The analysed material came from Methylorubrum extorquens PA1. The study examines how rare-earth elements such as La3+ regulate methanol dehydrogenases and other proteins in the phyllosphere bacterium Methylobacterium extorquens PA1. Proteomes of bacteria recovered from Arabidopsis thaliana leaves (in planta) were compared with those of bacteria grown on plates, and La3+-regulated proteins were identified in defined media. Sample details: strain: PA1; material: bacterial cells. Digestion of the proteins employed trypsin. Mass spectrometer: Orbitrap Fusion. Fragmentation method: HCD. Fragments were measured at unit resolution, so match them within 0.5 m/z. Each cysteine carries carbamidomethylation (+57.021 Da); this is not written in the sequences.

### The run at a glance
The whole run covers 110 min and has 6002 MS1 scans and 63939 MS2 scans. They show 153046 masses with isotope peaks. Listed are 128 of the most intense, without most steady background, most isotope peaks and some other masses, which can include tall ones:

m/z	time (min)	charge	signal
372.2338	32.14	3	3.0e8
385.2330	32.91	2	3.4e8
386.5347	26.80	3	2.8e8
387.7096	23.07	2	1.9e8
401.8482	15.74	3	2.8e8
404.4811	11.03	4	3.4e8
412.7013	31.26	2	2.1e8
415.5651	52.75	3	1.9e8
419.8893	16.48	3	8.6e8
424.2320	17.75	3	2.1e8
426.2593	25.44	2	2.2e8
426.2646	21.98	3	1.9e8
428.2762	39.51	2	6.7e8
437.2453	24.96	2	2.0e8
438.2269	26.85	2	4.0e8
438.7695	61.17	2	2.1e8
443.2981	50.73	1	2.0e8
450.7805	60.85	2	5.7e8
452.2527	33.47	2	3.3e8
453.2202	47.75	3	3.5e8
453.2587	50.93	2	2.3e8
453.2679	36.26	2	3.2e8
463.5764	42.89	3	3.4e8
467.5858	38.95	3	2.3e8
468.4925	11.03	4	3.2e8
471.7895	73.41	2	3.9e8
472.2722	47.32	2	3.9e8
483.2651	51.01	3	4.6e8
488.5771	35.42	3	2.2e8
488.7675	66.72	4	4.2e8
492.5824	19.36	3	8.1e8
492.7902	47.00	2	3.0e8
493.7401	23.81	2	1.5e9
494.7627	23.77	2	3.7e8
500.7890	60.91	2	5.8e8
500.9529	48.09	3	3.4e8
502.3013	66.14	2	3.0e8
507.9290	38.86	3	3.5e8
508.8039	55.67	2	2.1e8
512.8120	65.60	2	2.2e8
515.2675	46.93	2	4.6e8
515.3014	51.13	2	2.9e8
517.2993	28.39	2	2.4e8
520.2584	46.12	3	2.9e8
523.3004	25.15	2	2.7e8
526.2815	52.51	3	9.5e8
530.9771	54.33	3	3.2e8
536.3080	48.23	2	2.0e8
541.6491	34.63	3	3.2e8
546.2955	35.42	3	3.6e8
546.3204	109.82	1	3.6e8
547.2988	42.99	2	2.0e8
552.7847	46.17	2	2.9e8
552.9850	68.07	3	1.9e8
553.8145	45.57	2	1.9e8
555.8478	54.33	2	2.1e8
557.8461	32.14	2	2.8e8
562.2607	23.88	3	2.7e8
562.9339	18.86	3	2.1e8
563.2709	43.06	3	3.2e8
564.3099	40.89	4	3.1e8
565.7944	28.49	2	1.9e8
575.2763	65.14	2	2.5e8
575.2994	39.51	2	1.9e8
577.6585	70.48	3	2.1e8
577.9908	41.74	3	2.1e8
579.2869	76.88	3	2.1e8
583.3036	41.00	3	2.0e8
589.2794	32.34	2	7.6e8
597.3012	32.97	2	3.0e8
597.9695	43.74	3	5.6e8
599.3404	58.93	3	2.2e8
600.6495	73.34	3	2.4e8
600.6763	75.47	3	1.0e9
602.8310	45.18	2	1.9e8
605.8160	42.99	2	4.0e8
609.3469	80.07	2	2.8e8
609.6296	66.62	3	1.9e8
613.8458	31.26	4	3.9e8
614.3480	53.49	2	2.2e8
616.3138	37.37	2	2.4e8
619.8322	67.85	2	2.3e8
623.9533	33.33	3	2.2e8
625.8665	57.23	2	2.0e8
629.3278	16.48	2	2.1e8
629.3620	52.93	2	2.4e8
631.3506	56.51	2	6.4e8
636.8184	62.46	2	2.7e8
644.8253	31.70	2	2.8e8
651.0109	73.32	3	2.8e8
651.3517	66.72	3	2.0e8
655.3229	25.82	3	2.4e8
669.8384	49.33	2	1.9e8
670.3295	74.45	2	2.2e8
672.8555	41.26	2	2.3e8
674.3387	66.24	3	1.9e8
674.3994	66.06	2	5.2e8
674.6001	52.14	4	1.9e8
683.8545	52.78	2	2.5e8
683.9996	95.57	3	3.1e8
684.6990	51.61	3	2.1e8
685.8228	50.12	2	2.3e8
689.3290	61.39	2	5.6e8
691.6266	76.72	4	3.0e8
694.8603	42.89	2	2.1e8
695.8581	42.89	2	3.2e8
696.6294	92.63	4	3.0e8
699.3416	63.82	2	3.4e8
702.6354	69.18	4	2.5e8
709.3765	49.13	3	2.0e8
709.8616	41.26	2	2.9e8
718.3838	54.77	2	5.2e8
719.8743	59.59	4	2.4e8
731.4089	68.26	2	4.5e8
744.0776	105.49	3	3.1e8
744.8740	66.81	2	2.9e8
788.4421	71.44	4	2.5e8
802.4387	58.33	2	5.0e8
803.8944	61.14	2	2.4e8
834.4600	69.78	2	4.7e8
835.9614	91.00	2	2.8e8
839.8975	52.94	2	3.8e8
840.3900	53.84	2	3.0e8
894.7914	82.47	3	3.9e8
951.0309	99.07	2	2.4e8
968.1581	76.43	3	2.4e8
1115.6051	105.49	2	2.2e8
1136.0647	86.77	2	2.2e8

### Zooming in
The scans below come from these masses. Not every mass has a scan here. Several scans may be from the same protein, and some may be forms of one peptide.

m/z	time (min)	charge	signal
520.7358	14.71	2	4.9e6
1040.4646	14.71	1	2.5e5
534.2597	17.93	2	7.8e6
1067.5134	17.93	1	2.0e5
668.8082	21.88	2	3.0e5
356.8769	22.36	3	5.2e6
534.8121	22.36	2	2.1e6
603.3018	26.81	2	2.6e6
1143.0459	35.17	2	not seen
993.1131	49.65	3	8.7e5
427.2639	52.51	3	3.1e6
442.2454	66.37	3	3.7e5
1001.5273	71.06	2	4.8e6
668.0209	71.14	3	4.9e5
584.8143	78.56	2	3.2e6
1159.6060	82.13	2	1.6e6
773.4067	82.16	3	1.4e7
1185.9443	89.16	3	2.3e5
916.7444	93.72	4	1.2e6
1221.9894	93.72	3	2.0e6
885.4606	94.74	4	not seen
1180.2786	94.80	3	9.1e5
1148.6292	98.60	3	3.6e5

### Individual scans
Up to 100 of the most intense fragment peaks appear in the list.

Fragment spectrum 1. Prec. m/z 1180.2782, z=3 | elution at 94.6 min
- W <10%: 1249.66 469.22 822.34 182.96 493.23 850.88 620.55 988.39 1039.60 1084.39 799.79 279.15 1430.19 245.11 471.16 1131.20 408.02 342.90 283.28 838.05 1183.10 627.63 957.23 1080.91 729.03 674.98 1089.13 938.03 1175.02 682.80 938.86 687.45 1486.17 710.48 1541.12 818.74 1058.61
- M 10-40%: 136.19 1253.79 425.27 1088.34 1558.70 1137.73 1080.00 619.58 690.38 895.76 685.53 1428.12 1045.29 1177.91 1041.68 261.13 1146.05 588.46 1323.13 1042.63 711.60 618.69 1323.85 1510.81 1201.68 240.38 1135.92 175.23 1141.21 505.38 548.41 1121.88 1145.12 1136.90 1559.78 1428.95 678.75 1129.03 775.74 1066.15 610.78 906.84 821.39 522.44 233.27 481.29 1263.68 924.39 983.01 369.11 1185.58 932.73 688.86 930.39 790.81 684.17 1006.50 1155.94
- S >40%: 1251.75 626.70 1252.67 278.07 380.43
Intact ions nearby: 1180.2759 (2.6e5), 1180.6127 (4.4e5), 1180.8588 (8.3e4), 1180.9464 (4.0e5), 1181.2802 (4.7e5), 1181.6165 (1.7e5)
Assignments:
y1	175.23
y5	548.41
y6	619.58
y7	690.38
y8	821.39
y10	1041.68
y12	1251.75
y12++	626.70
y13++	682.80
y26++	1323.13
y28++	1428.12
b2	278.07
b3	425.27
b4	522.44
b5	685.53
b7	895.76
b9	1039.60
b17++	938.03
b4-NH3	505.38
b21-H2O++	1135.92
b20++ or y31+++	1088.34
b11-NH3 or b23++	1249.66
immonium Y	136.19
y6 isotope	620.55
y12 isotope	1252.67
Likeliest peptide: YNFPYPIGSVQKPNVGIVNSIPIGYMAAGNTTR, high

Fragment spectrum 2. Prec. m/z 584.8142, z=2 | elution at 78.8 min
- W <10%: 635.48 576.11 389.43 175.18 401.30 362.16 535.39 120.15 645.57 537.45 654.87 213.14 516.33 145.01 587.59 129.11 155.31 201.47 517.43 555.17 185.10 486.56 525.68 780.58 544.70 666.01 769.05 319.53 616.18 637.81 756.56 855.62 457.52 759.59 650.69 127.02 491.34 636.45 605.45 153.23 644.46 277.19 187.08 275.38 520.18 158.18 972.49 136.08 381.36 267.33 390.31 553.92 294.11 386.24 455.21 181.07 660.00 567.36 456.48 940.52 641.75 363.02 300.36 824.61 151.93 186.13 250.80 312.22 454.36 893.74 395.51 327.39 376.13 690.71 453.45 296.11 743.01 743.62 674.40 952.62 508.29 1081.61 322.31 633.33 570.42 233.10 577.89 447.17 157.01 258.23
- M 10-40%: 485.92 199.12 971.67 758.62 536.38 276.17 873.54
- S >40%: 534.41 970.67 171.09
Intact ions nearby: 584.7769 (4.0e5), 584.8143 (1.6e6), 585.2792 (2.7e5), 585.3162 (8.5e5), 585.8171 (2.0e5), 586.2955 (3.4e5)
Assignments:
y1	175.18
y3	401.30
y4	516.33
y6	758.62
y7	873.54
y8	970.67
y8++	485.92
y9++	534.41
b2	199.12
y7-H2O	855.62
b6-H2O	635.48
a2	171.09
precursor-H2O++	576.11
b6-H2O isotope	636.45
y6 isotope	759.59
y8 isotope	971.67
Likeliest peptide: TPPDLEDLLR, high

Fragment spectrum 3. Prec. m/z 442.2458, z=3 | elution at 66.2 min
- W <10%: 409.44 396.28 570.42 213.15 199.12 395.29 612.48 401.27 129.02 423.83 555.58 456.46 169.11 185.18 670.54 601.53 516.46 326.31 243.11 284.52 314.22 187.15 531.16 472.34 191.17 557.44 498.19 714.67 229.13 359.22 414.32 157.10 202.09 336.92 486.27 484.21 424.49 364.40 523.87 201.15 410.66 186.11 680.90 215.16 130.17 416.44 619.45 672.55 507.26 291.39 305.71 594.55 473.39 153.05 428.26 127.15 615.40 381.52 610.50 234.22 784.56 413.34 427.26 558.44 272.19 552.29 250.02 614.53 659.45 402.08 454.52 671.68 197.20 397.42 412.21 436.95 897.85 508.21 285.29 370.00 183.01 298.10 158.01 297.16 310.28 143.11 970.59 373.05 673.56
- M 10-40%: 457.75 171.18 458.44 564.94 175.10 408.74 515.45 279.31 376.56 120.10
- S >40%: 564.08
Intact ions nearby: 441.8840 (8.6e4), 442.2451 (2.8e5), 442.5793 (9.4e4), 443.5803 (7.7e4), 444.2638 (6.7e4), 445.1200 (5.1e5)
Relative to scan 2, this peptide measures about 156.10 Da heavier. The peaks in common include that scan's b2 and y1. Moved by the same mass, divided by the ion's charge: scan 2's y3 to 557.44 (y4 here), y8++ to 564.08 (y9++ here).
Assignments:
y1	175.10
y4	557.44
y4++	279.31
y7++	457.75
y8++	515.45
y9++	564.08
y9+++	376.56
y10+++	408.74
b2	199.12
a2	171.18
Likeliest peptide: TPPDLEDLLRR, high

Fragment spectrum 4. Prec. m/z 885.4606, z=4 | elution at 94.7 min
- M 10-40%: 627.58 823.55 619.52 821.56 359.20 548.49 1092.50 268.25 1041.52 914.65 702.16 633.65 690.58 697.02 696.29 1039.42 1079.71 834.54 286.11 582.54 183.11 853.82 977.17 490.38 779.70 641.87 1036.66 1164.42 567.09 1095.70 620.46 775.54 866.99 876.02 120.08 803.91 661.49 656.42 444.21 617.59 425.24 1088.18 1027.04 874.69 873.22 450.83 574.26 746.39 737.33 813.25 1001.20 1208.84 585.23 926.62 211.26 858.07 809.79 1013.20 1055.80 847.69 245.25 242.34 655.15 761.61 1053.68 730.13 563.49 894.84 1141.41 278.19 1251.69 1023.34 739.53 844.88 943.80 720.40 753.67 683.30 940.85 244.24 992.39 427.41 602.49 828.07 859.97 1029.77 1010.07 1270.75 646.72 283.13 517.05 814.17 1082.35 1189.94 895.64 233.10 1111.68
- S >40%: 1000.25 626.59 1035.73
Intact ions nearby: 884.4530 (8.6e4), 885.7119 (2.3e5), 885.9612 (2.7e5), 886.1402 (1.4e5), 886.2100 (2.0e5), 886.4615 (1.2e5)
Same neutral mass as scan 1, at another charge and at about the same time. Recurring here: scan 1's b3, y5, y6, y7, y8, y10, y12 and y12++.
Assignments:
y5	548.49
y6	619.52
y7	690.58
y8	821.56
y10	1041.52
y12	1251.69
y12++	626.59
b2	278.19
b3	425.24
y6-NH3	602.49
b19-H2O++	1035.73
b20++ or y31+++	1088.18
immonium F	120.08
Likeliest peptide: YNFPYPIGSVQKPNVGIVNSIPIGYMAAGNTTR, fairly high

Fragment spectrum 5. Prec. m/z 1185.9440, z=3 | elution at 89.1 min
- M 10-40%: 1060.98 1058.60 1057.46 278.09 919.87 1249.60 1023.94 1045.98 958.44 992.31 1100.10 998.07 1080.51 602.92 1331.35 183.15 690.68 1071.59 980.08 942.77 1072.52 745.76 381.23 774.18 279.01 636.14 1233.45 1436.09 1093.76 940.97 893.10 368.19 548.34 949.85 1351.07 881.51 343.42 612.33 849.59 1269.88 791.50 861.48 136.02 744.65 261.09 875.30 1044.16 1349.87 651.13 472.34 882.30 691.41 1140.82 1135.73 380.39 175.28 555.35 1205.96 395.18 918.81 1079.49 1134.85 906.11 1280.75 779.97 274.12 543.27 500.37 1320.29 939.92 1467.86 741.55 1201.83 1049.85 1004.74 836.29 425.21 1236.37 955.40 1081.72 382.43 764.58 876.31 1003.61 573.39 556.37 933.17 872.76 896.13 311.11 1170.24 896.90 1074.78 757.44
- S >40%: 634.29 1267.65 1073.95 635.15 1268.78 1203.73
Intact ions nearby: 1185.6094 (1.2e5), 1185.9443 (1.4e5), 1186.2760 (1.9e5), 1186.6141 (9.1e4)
Assignments:
y1	175.28
y5	548.34
y10	1057.46
y12	1267.65
y14	1467.86
y15++	791.50
y28++	1436.09
b2	278.09
b3	425.21
b16++	881.51
b2-NH3	261.09
immonium Y	136.02
y12 isotope	1268.78
Likeliest peptide: YNFPYPIGSVQKPNVGIVNSIPIGYM[+15.9949]AAGNTTR via the M+1 peak, medium / YNFPYPIGSVQKPNVGIVN[+0.9840]SIPIGYM[+15.9949]AAGNTTR, very low
The 1 Da shift has two readings: isotope or deamidation.

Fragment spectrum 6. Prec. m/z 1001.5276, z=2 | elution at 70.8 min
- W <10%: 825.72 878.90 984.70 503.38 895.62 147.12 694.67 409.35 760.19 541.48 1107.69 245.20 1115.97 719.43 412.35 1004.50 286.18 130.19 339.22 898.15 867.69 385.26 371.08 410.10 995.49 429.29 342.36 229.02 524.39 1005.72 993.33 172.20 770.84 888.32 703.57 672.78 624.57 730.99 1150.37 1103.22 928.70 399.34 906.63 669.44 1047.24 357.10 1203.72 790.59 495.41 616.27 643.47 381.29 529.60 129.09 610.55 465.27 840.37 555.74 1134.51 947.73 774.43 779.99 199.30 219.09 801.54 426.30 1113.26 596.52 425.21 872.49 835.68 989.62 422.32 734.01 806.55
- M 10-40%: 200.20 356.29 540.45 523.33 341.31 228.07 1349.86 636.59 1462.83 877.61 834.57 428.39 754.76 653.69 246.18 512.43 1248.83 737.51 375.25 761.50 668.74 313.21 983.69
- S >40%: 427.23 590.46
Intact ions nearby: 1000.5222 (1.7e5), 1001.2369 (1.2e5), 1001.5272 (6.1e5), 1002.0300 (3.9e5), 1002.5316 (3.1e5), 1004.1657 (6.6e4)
Assignments:
y1	147.12
y2	246.18
y3	375.25
y4	503.38
y5	590.46
y6	703.57
y7	790.59
y8	877.61
y11	1248.83
y12	1349.86
y13	1462.83
b2	228.07
b3	356.29
b4	427.23
b5	540.45
b6	653.69
b7	754.76
y1-NH3	130.19
b3-NH3	339.22
b4-H2O	409.35
b5-NH3	523.33
b6-NH3	636.59
b7-NH3	737.51
b10-H2O	1107.69
a2	200.20
a4	399.34
a5	512.43
b3 isotope	357.10
b4 isotope	428.39
b5-NH3 isotope	524.39
b5 isotope	541.48
Likeliest peptide: NIQAILTNEQSSISQEVK, high

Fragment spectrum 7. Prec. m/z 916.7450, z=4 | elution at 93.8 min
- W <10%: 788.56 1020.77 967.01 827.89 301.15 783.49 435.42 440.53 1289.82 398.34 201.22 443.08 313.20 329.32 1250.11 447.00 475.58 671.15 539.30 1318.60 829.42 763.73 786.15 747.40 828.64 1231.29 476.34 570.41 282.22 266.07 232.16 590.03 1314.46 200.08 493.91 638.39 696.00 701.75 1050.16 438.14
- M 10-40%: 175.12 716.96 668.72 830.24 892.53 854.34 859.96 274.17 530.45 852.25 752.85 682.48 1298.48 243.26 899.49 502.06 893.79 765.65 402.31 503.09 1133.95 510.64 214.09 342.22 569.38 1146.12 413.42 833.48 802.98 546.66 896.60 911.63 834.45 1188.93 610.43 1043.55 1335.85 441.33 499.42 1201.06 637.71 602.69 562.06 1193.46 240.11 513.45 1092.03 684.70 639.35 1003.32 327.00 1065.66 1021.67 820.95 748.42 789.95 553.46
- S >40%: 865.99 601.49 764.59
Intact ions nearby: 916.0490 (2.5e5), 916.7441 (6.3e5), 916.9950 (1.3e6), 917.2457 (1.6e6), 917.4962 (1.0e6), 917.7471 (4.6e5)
Assignments:
y1	175.12
y2	274.17
y3	402.31
y4	530.45
y5	601.49
y6	764.59
y7	892.53
y8	1020.77
y16++	911.63
b2	243.26
b3	342.22
b4	441.33
b5	569.38
b6	682.48
b7	783.49
y5 isotope	602.69
y6 isotope	765.65
Likeliest peptide: IEVVQLTSVTPPPEVRPAFIDVNAAQQYAQQVR, high

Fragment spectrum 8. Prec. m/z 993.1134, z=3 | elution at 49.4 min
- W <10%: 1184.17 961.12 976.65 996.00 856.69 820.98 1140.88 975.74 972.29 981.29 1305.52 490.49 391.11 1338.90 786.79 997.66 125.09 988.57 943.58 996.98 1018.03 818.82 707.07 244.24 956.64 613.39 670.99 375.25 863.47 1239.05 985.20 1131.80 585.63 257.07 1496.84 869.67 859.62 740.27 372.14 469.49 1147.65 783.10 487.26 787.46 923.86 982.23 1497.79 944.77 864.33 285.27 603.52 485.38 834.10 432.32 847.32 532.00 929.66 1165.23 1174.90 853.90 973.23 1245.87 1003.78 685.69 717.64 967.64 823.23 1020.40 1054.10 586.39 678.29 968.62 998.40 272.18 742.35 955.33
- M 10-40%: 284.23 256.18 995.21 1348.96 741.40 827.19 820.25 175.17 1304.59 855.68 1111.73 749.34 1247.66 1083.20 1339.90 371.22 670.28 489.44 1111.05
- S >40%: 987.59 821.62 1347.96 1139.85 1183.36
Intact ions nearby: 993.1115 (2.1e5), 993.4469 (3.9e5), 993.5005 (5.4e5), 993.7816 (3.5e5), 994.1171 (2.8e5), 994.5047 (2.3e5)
Assignments:
y5	375.25
y6	432.32
y7	489.44
y12	943.58
y20	1496.84
y21++	827.19
y22++	855.68
y26++	1054.10
y28++	1111.05
y29++	1139.85
y30++	1183.36
y33++	1347.96
b2	284.23
b3	371.22
b4	485.38
b5	613.39
b23++	1018.03
y3-NH3	244.24
y33-H2O++	1338.90
a2	256.18
b15++ or y28+++	741.40
b22++ or y34+++	961.12
precursor-H2O+++	987.59
y12 isotope	944.77
y20 isotope	1497.79
Likeliest peptide: PWSNQSGGGGGPWGRPGGGGGGNGGGPWGGGGGGK, high

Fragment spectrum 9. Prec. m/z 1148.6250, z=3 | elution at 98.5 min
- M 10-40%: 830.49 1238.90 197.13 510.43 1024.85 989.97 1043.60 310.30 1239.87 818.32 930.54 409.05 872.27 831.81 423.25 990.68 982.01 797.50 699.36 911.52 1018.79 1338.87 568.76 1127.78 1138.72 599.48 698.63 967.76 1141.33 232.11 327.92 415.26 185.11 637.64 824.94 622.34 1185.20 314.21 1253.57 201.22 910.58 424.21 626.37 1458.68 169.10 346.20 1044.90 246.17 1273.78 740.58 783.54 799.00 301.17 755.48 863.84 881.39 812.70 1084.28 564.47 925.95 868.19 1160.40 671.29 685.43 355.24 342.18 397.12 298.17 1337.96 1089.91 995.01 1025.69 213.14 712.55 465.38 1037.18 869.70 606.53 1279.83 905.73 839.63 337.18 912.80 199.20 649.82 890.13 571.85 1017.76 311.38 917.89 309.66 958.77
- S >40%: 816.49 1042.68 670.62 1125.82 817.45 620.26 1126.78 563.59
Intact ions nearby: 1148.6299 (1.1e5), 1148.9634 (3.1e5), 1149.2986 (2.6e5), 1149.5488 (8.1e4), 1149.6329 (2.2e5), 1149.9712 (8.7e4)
Assignments:
y2	232.11
y3	346.20
y5	606.53
y7	816.49
y7++	409.05
y10	1125.82
y10++	563.59
y11	1238.90
y11++	620.26
y12	1337.96
y18++	890.13
y19++	925.95
y23++	1089.91
b7	698.63
b8	797.50
b9	910.58
b11	1138.72
b25++	1160.40
a7	670.62
y10 isotope	1126.78
y11 isotope	1239.87
Likeliest peptide: VLGSVNKVIIDQN[+0.9840]GGVAGANAAGVLPVLPLMENGR, low / VLGSVNKVIIDQNGGVAGAN[+0.9840]AAGVLPVLPLMENGR, very low
The fragments leave the site open.

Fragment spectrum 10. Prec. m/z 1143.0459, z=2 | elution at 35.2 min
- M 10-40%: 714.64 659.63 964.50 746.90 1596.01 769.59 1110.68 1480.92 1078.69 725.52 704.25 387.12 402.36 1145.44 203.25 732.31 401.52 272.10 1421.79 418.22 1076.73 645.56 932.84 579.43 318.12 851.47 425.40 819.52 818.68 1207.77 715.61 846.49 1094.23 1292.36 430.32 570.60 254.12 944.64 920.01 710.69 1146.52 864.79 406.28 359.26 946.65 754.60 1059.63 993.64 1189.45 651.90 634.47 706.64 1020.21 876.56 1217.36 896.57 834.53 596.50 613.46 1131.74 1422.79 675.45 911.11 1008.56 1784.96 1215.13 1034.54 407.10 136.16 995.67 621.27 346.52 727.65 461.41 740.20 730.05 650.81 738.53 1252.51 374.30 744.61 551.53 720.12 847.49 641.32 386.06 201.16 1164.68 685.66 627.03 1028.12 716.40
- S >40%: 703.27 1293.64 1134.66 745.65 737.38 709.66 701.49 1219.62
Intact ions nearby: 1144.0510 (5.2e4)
Assignments:
y4	461.41
y8	819.52
y11	1078.69
y13	1293.64
y14	1421.79
y17	1784.96
y20++	1028.12
b3	359.26
b4	430.32
b7	701.49
b11	1207.77
b15	1596.01
b6-NH3	613.46
b8-H2O	846.49
a2	203.25
a4	402.36
immonium Y	136.16
y14 isotope	1422.79
Likeliest peptide: VMQAAEAYKSQATSEATGQASR, high

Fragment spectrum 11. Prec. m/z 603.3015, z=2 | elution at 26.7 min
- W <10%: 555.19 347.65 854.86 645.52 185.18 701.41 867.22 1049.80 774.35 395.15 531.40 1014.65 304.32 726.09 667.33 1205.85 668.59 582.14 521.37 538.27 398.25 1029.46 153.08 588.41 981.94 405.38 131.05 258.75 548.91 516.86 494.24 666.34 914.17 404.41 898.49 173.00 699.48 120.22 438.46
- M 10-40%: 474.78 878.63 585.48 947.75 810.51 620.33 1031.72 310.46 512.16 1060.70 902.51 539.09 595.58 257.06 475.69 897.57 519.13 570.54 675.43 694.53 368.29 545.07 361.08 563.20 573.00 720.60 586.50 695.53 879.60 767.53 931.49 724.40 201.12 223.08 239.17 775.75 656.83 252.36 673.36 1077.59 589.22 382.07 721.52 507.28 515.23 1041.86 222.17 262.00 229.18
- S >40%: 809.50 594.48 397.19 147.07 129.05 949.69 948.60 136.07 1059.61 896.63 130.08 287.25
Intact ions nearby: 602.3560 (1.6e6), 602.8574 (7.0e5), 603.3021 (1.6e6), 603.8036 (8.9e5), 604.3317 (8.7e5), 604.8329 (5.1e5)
Assignments:
y1	147.07
y2	310.46
y3	397.19
y4	512.16
y5	675.43
y6	774.35
y7	902.51
b2	304.32
b4	531.40
b5	694.53
b6	809.50
b6++	405.38
b7	896.63
b8	1059.61
y1-H2O	129.05
y4-H2O	494.24
b2-NH3	287.25
a3	404.41
precursor-H2O++	594.48
immonium Y	136.07
y3 isotope	398.25
b6 isotope	810.51
b7 isotope	897.57
b8 isotope	1060.70
Likeliest peptide: FRQVYDSYK, high

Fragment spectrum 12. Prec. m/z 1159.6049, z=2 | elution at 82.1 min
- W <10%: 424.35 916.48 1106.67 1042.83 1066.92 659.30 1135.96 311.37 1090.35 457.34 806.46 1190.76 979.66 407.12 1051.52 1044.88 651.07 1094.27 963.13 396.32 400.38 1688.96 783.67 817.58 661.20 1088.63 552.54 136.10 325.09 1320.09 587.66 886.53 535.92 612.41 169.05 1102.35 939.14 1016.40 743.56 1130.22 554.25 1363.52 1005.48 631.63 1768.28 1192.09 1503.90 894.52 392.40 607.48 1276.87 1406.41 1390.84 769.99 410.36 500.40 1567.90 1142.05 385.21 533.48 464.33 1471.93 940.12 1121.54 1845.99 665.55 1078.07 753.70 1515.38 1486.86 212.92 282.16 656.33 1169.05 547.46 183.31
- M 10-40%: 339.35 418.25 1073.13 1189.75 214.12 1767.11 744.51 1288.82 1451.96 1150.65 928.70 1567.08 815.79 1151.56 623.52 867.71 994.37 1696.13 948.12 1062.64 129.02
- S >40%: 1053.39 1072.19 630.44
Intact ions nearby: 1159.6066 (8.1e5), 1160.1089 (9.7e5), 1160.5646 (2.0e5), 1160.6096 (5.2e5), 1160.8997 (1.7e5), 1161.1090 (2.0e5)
Assignments:
y4	418.25
y5	533.48
y6	630.44
y7	744.51
y8	815.79
y9	928.70
y10	1042.83
y11	1189.75
y12	1288.82
y13	1451.96
y14	1567.08
y15	1696.13
y16	1767.11
y17++	948.12
y19++	1053.39
b2	214.12
b3	311.37
b4	424.35
b5	552.54
b6	623.52
b8	867.71
b11	1276.87
b12	1390.84
b13	1503.90
b15	1688.96
y4-H2O	400.38
y6-H2O	612.41
b13-NH3	1486.86
a4	396.32
precursor-H2O++	1150.65
immonium Y	136.10
y6 isotope	631.63
y11 isotope	1190.76
y14 isotope	1567.90
y16 isotope	1768.28
Likeliest peptide: VNPLKAEDYVFNLANPDGTIK, high

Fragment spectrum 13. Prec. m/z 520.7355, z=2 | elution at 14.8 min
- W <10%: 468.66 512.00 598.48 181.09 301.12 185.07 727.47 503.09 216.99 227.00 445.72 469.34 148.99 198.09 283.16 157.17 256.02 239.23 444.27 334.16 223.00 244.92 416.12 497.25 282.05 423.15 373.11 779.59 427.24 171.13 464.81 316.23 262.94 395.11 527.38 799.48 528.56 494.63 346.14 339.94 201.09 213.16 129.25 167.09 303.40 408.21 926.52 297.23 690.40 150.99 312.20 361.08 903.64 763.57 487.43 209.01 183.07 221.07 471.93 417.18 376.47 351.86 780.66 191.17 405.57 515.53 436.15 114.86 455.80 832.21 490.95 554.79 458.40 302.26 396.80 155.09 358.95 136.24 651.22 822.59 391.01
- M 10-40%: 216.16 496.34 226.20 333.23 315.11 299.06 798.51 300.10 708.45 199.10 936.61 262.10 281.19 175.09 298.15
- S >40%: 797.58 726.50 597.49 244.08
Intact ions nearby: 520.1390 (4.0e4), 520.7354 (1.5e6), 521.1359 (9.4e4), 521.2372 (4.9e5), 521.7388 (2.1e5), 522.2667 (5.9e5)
Assignments:
y1	175.09
y2	262.10
y3	333.23
y4	496.34
y5	597.49
y6	726.50
y7	797.58
y8	926.52
b2	244.08
b3	315.11
b4	444.27
y1-H2O	157.17
b2-H2O	226.20
b3-H2O	297.23
b3-NH3	298.15
b4-NH3	427.24
b6-H2O	690.40
a2	216.16
b6 or y6-H2O	708.45
precursor-H2O++	512.00
y4 isotope	497.25
y5 isotope	598.48
y6 isotope	727.47
y7 isotope	798.51
Likeliest peptide: NEAETYASR, high

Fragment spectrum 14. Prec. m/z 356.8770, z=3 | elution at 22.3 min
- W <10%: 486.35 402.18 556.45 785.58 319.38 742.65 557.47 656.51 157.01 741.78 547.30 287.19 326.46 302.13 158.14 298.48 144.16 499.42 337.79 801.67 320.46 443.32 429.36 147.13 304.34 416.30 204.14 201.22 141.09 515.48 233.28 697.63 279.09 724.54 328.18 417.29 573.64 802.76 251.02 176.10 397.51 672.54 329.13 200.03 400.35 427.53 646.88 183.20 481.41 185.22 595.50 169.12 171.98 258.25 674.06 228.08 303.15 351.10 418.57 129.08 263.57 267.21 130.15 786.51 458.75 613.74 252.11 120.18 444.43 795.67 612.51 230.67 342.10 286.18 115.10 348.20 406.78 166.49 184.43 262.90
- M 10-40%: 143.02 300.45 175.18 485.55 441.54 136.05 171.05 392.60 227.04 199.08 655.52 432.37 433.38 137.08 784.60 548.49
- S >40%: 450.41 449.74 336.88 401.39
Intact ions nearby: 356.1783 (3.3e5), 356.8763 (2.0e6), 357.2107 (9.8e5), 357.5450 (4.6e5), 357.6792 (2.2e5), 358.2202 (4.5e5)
Assignments:
y1	175.18
y5++	336.88
y6++	401.39
y7++	449.74
y7+++	300.45
y8++	485.55
b2	171.05
b4++	199.08
a2	143.02
Likeliest peptide: VAPEVIRER, high

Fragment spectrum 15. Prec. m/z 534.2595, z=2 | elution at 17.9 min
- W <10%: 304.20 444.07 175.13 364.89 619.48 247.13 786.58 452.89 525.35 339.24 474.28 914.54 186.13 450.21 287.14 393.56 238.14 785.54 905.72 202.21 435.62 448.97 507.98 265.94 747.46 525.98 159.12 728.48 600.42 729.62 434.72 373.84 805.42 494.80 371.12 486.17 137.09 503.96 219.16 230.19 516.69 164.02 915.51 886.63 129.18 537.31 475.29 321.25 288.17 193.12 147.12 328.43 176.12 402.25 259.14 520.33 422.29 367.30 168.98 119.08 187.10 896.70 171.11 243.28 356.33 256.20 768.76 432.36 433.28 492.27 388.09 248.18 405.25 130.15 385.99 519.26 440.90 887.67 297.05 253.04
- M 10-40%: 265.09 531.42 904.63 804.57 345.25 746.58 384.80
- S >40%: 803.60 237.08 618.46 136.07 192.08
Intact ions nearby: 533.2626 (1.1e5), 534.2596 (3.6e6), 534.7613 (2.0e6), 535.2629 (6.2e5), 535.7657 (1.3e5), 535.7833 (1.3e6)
Assignments:
y1	175.13
y3	345.25
y4	474.28
y5	531.42
y6	618.46
y7	746.58
y7++	373.84
y8	803.60
y9	904.63
y9++	452.89
b2	265.09
b4	450.21
y6-H2O	600.42
y7-H2O	728.48
y7-H2O++	364.89
y8-H2O	785.54
y8-NH3	786.58
y9-H2O++	444.07
b2-H2O	247.13
b3-H2O	304.20
a2	237.08
precursor-H2O++	525.35
y4 isotope	475.29
y6 isotope	619.48
y7 isotope	747.46
y8 isotope	804.57
y9 isotope	905.72
Likeliest peptide: YTGQSGEGLR, high

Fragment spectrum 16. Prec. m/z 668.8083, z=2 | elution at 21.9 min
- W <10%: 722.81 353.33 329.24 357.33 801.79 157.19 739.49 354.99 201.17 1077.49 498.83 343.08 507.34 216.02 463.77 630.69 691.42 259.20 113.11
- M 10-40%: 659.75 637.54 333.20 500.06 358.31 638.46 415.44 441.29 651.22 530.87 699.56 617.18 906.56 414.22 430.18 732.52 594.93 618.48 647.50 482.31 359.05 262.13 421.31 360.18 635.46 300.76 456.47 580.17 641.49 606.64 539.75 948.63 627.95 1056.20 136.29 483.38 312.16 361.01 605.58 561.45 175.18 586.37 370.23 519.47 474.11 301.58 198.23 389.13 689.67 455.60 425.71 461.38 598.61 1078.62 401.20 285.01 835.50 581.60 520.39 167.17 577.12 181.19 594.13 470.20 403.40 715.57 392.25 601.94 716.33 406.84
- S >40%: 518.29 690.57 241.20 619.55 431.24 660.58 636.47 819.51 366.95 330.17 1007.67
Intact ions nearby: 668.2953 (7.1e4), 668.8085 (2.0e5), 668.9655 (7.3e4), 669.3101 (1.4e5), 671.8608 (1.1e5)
Compared with scan 10, this peptide measures about 948.48 Da lighter. Recurring here: scan 10's y4, y8 and y11. Shifted by that mass: that scan's b11 to 259.20 (b2 here), b15 to 647.50 (b6 here).
Assignments:
y1	175.18
y2	262.13
y3	333.20
y4	461.38
y6	619.55
y7	690.57
y8	819.51
y9	906.56
y10	1007.67
y11	1078.62
b2	259.20
b3	330.17
b4	431.24
b6	647.50
y1-H2O	157.19
b2-H2O	241.20
b3-H2O	312.16
b4-NH3	414.22
y5 or b5	518.29
precursor-H2O++	659.75
y7 isotope	691.42
Likeliest peptide: [+43.0058]-SQATSEATGQASR, fairly high

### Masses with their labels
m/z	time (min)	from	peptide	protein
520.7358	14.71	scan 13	NEAETYASR	Protein HflK (A0A1S1PE74)
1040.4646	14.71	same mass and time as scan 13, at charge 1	NEAETYASR	Protein HflK (A0A1S1PE74)
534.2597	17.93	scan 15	YTGQSGEGLR	Protein HflK (A0A1S1PE74)
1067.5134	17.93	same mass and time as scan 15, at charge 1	YTGQSGEGLR	Protein HflK (A0A1S1PE74)
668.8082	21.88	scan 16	[+43.0058]-SQATSEATGQASR	Protein HflK (A0A1S1PE74)
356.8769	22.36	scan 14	VAPEVIRER	Protein HflK (A0A1S1PE74)
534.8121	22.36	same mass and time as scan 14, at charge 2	VAPEVIRER	Protein HflK (A0A1S1PE74)
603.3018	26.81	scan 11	FRQVYDSYK	Protein HflK (A0A1S1PE74)
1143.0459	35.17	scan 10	VMQAAEAYKSQATSEATGQASR	Protein HflK (A0A1S1PE74)
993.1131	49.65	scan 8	PWSNQSGGGGGPWGRPGGGGGGNGGGPWGGGGGGK	Protein HflK (A0A1S1PE74)
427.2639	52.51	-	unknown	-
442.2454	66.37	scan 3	TPPDLEDLLRR	Protein HflK (A0A1S1PE74)
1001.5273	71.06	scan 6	NIQAILTNEQSSISQEVK	Protein HflK (A0A1S1PE74)
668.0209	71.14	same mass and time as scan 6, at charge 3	NIQAILTNEQSSISQEVK	Protein HflK (A0A1S1PE74)
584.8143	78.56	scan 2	TPPDLEDLLR	Protein HflK (A0A1S1PE74)
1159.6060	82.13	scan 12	VNPLKAEDYVFNLANPDGTIK	Protein HflK (A0A1S1PE74)
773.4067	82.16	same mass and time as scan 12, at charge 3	VNPLKAEDYVFNLANPDGTIK	Protein HflK (A0A1S1PE74)
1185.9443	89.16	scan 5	YNFPYPIGSVQKPNVGIVNSIPIGYM[+15.9949]AAGNTTR via the M+1 peak (uncertain)	Protein HflK (A0A1S1PE74)
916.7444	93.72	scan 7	IEVVQLTSVTPPPEVRPAFIDVNAAQQYAQQVR	Protein HflK (A0A1S1PE74)
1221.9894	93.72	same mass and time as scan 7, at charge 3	IEVVQLTSVTPPPEVRPAFIDVNAAQQYAQQVR	Protein HflK (A0A1S1PE74)
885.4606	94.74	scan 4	YNFPYPIGSVQKPNVGIVNSIPIGYMAAGNTTR	Protein HflK (A0A1S1PE74)
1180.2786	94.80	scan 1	YNFPYPIGSVQKPNVGIVNSIPIGYMAAGNTTR	Protein HflK (A0A1S1PE74)
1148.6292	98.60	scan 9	VLGSVNKVIIDQN[+0.9840]GGVAGANAAGVLPVLPLMENGR (uncertain)	Protein HflK (A0A1S1PE74), if the peptide is right

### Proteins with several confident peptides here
- Scans 1, 2, 3, 4, 5, 6, 7, 8, 10, 11, 12, 13, 14, 15 and 16: 13 peptides of Protein HflK (BK022_00535, A0A1S1PE74, Methylorubrum extorquens). These scans cover residues 2-47, 100-142, 170-190, 205-222, 238-279 and 291-330 of its 382 residues. Scan 9 may belong here too.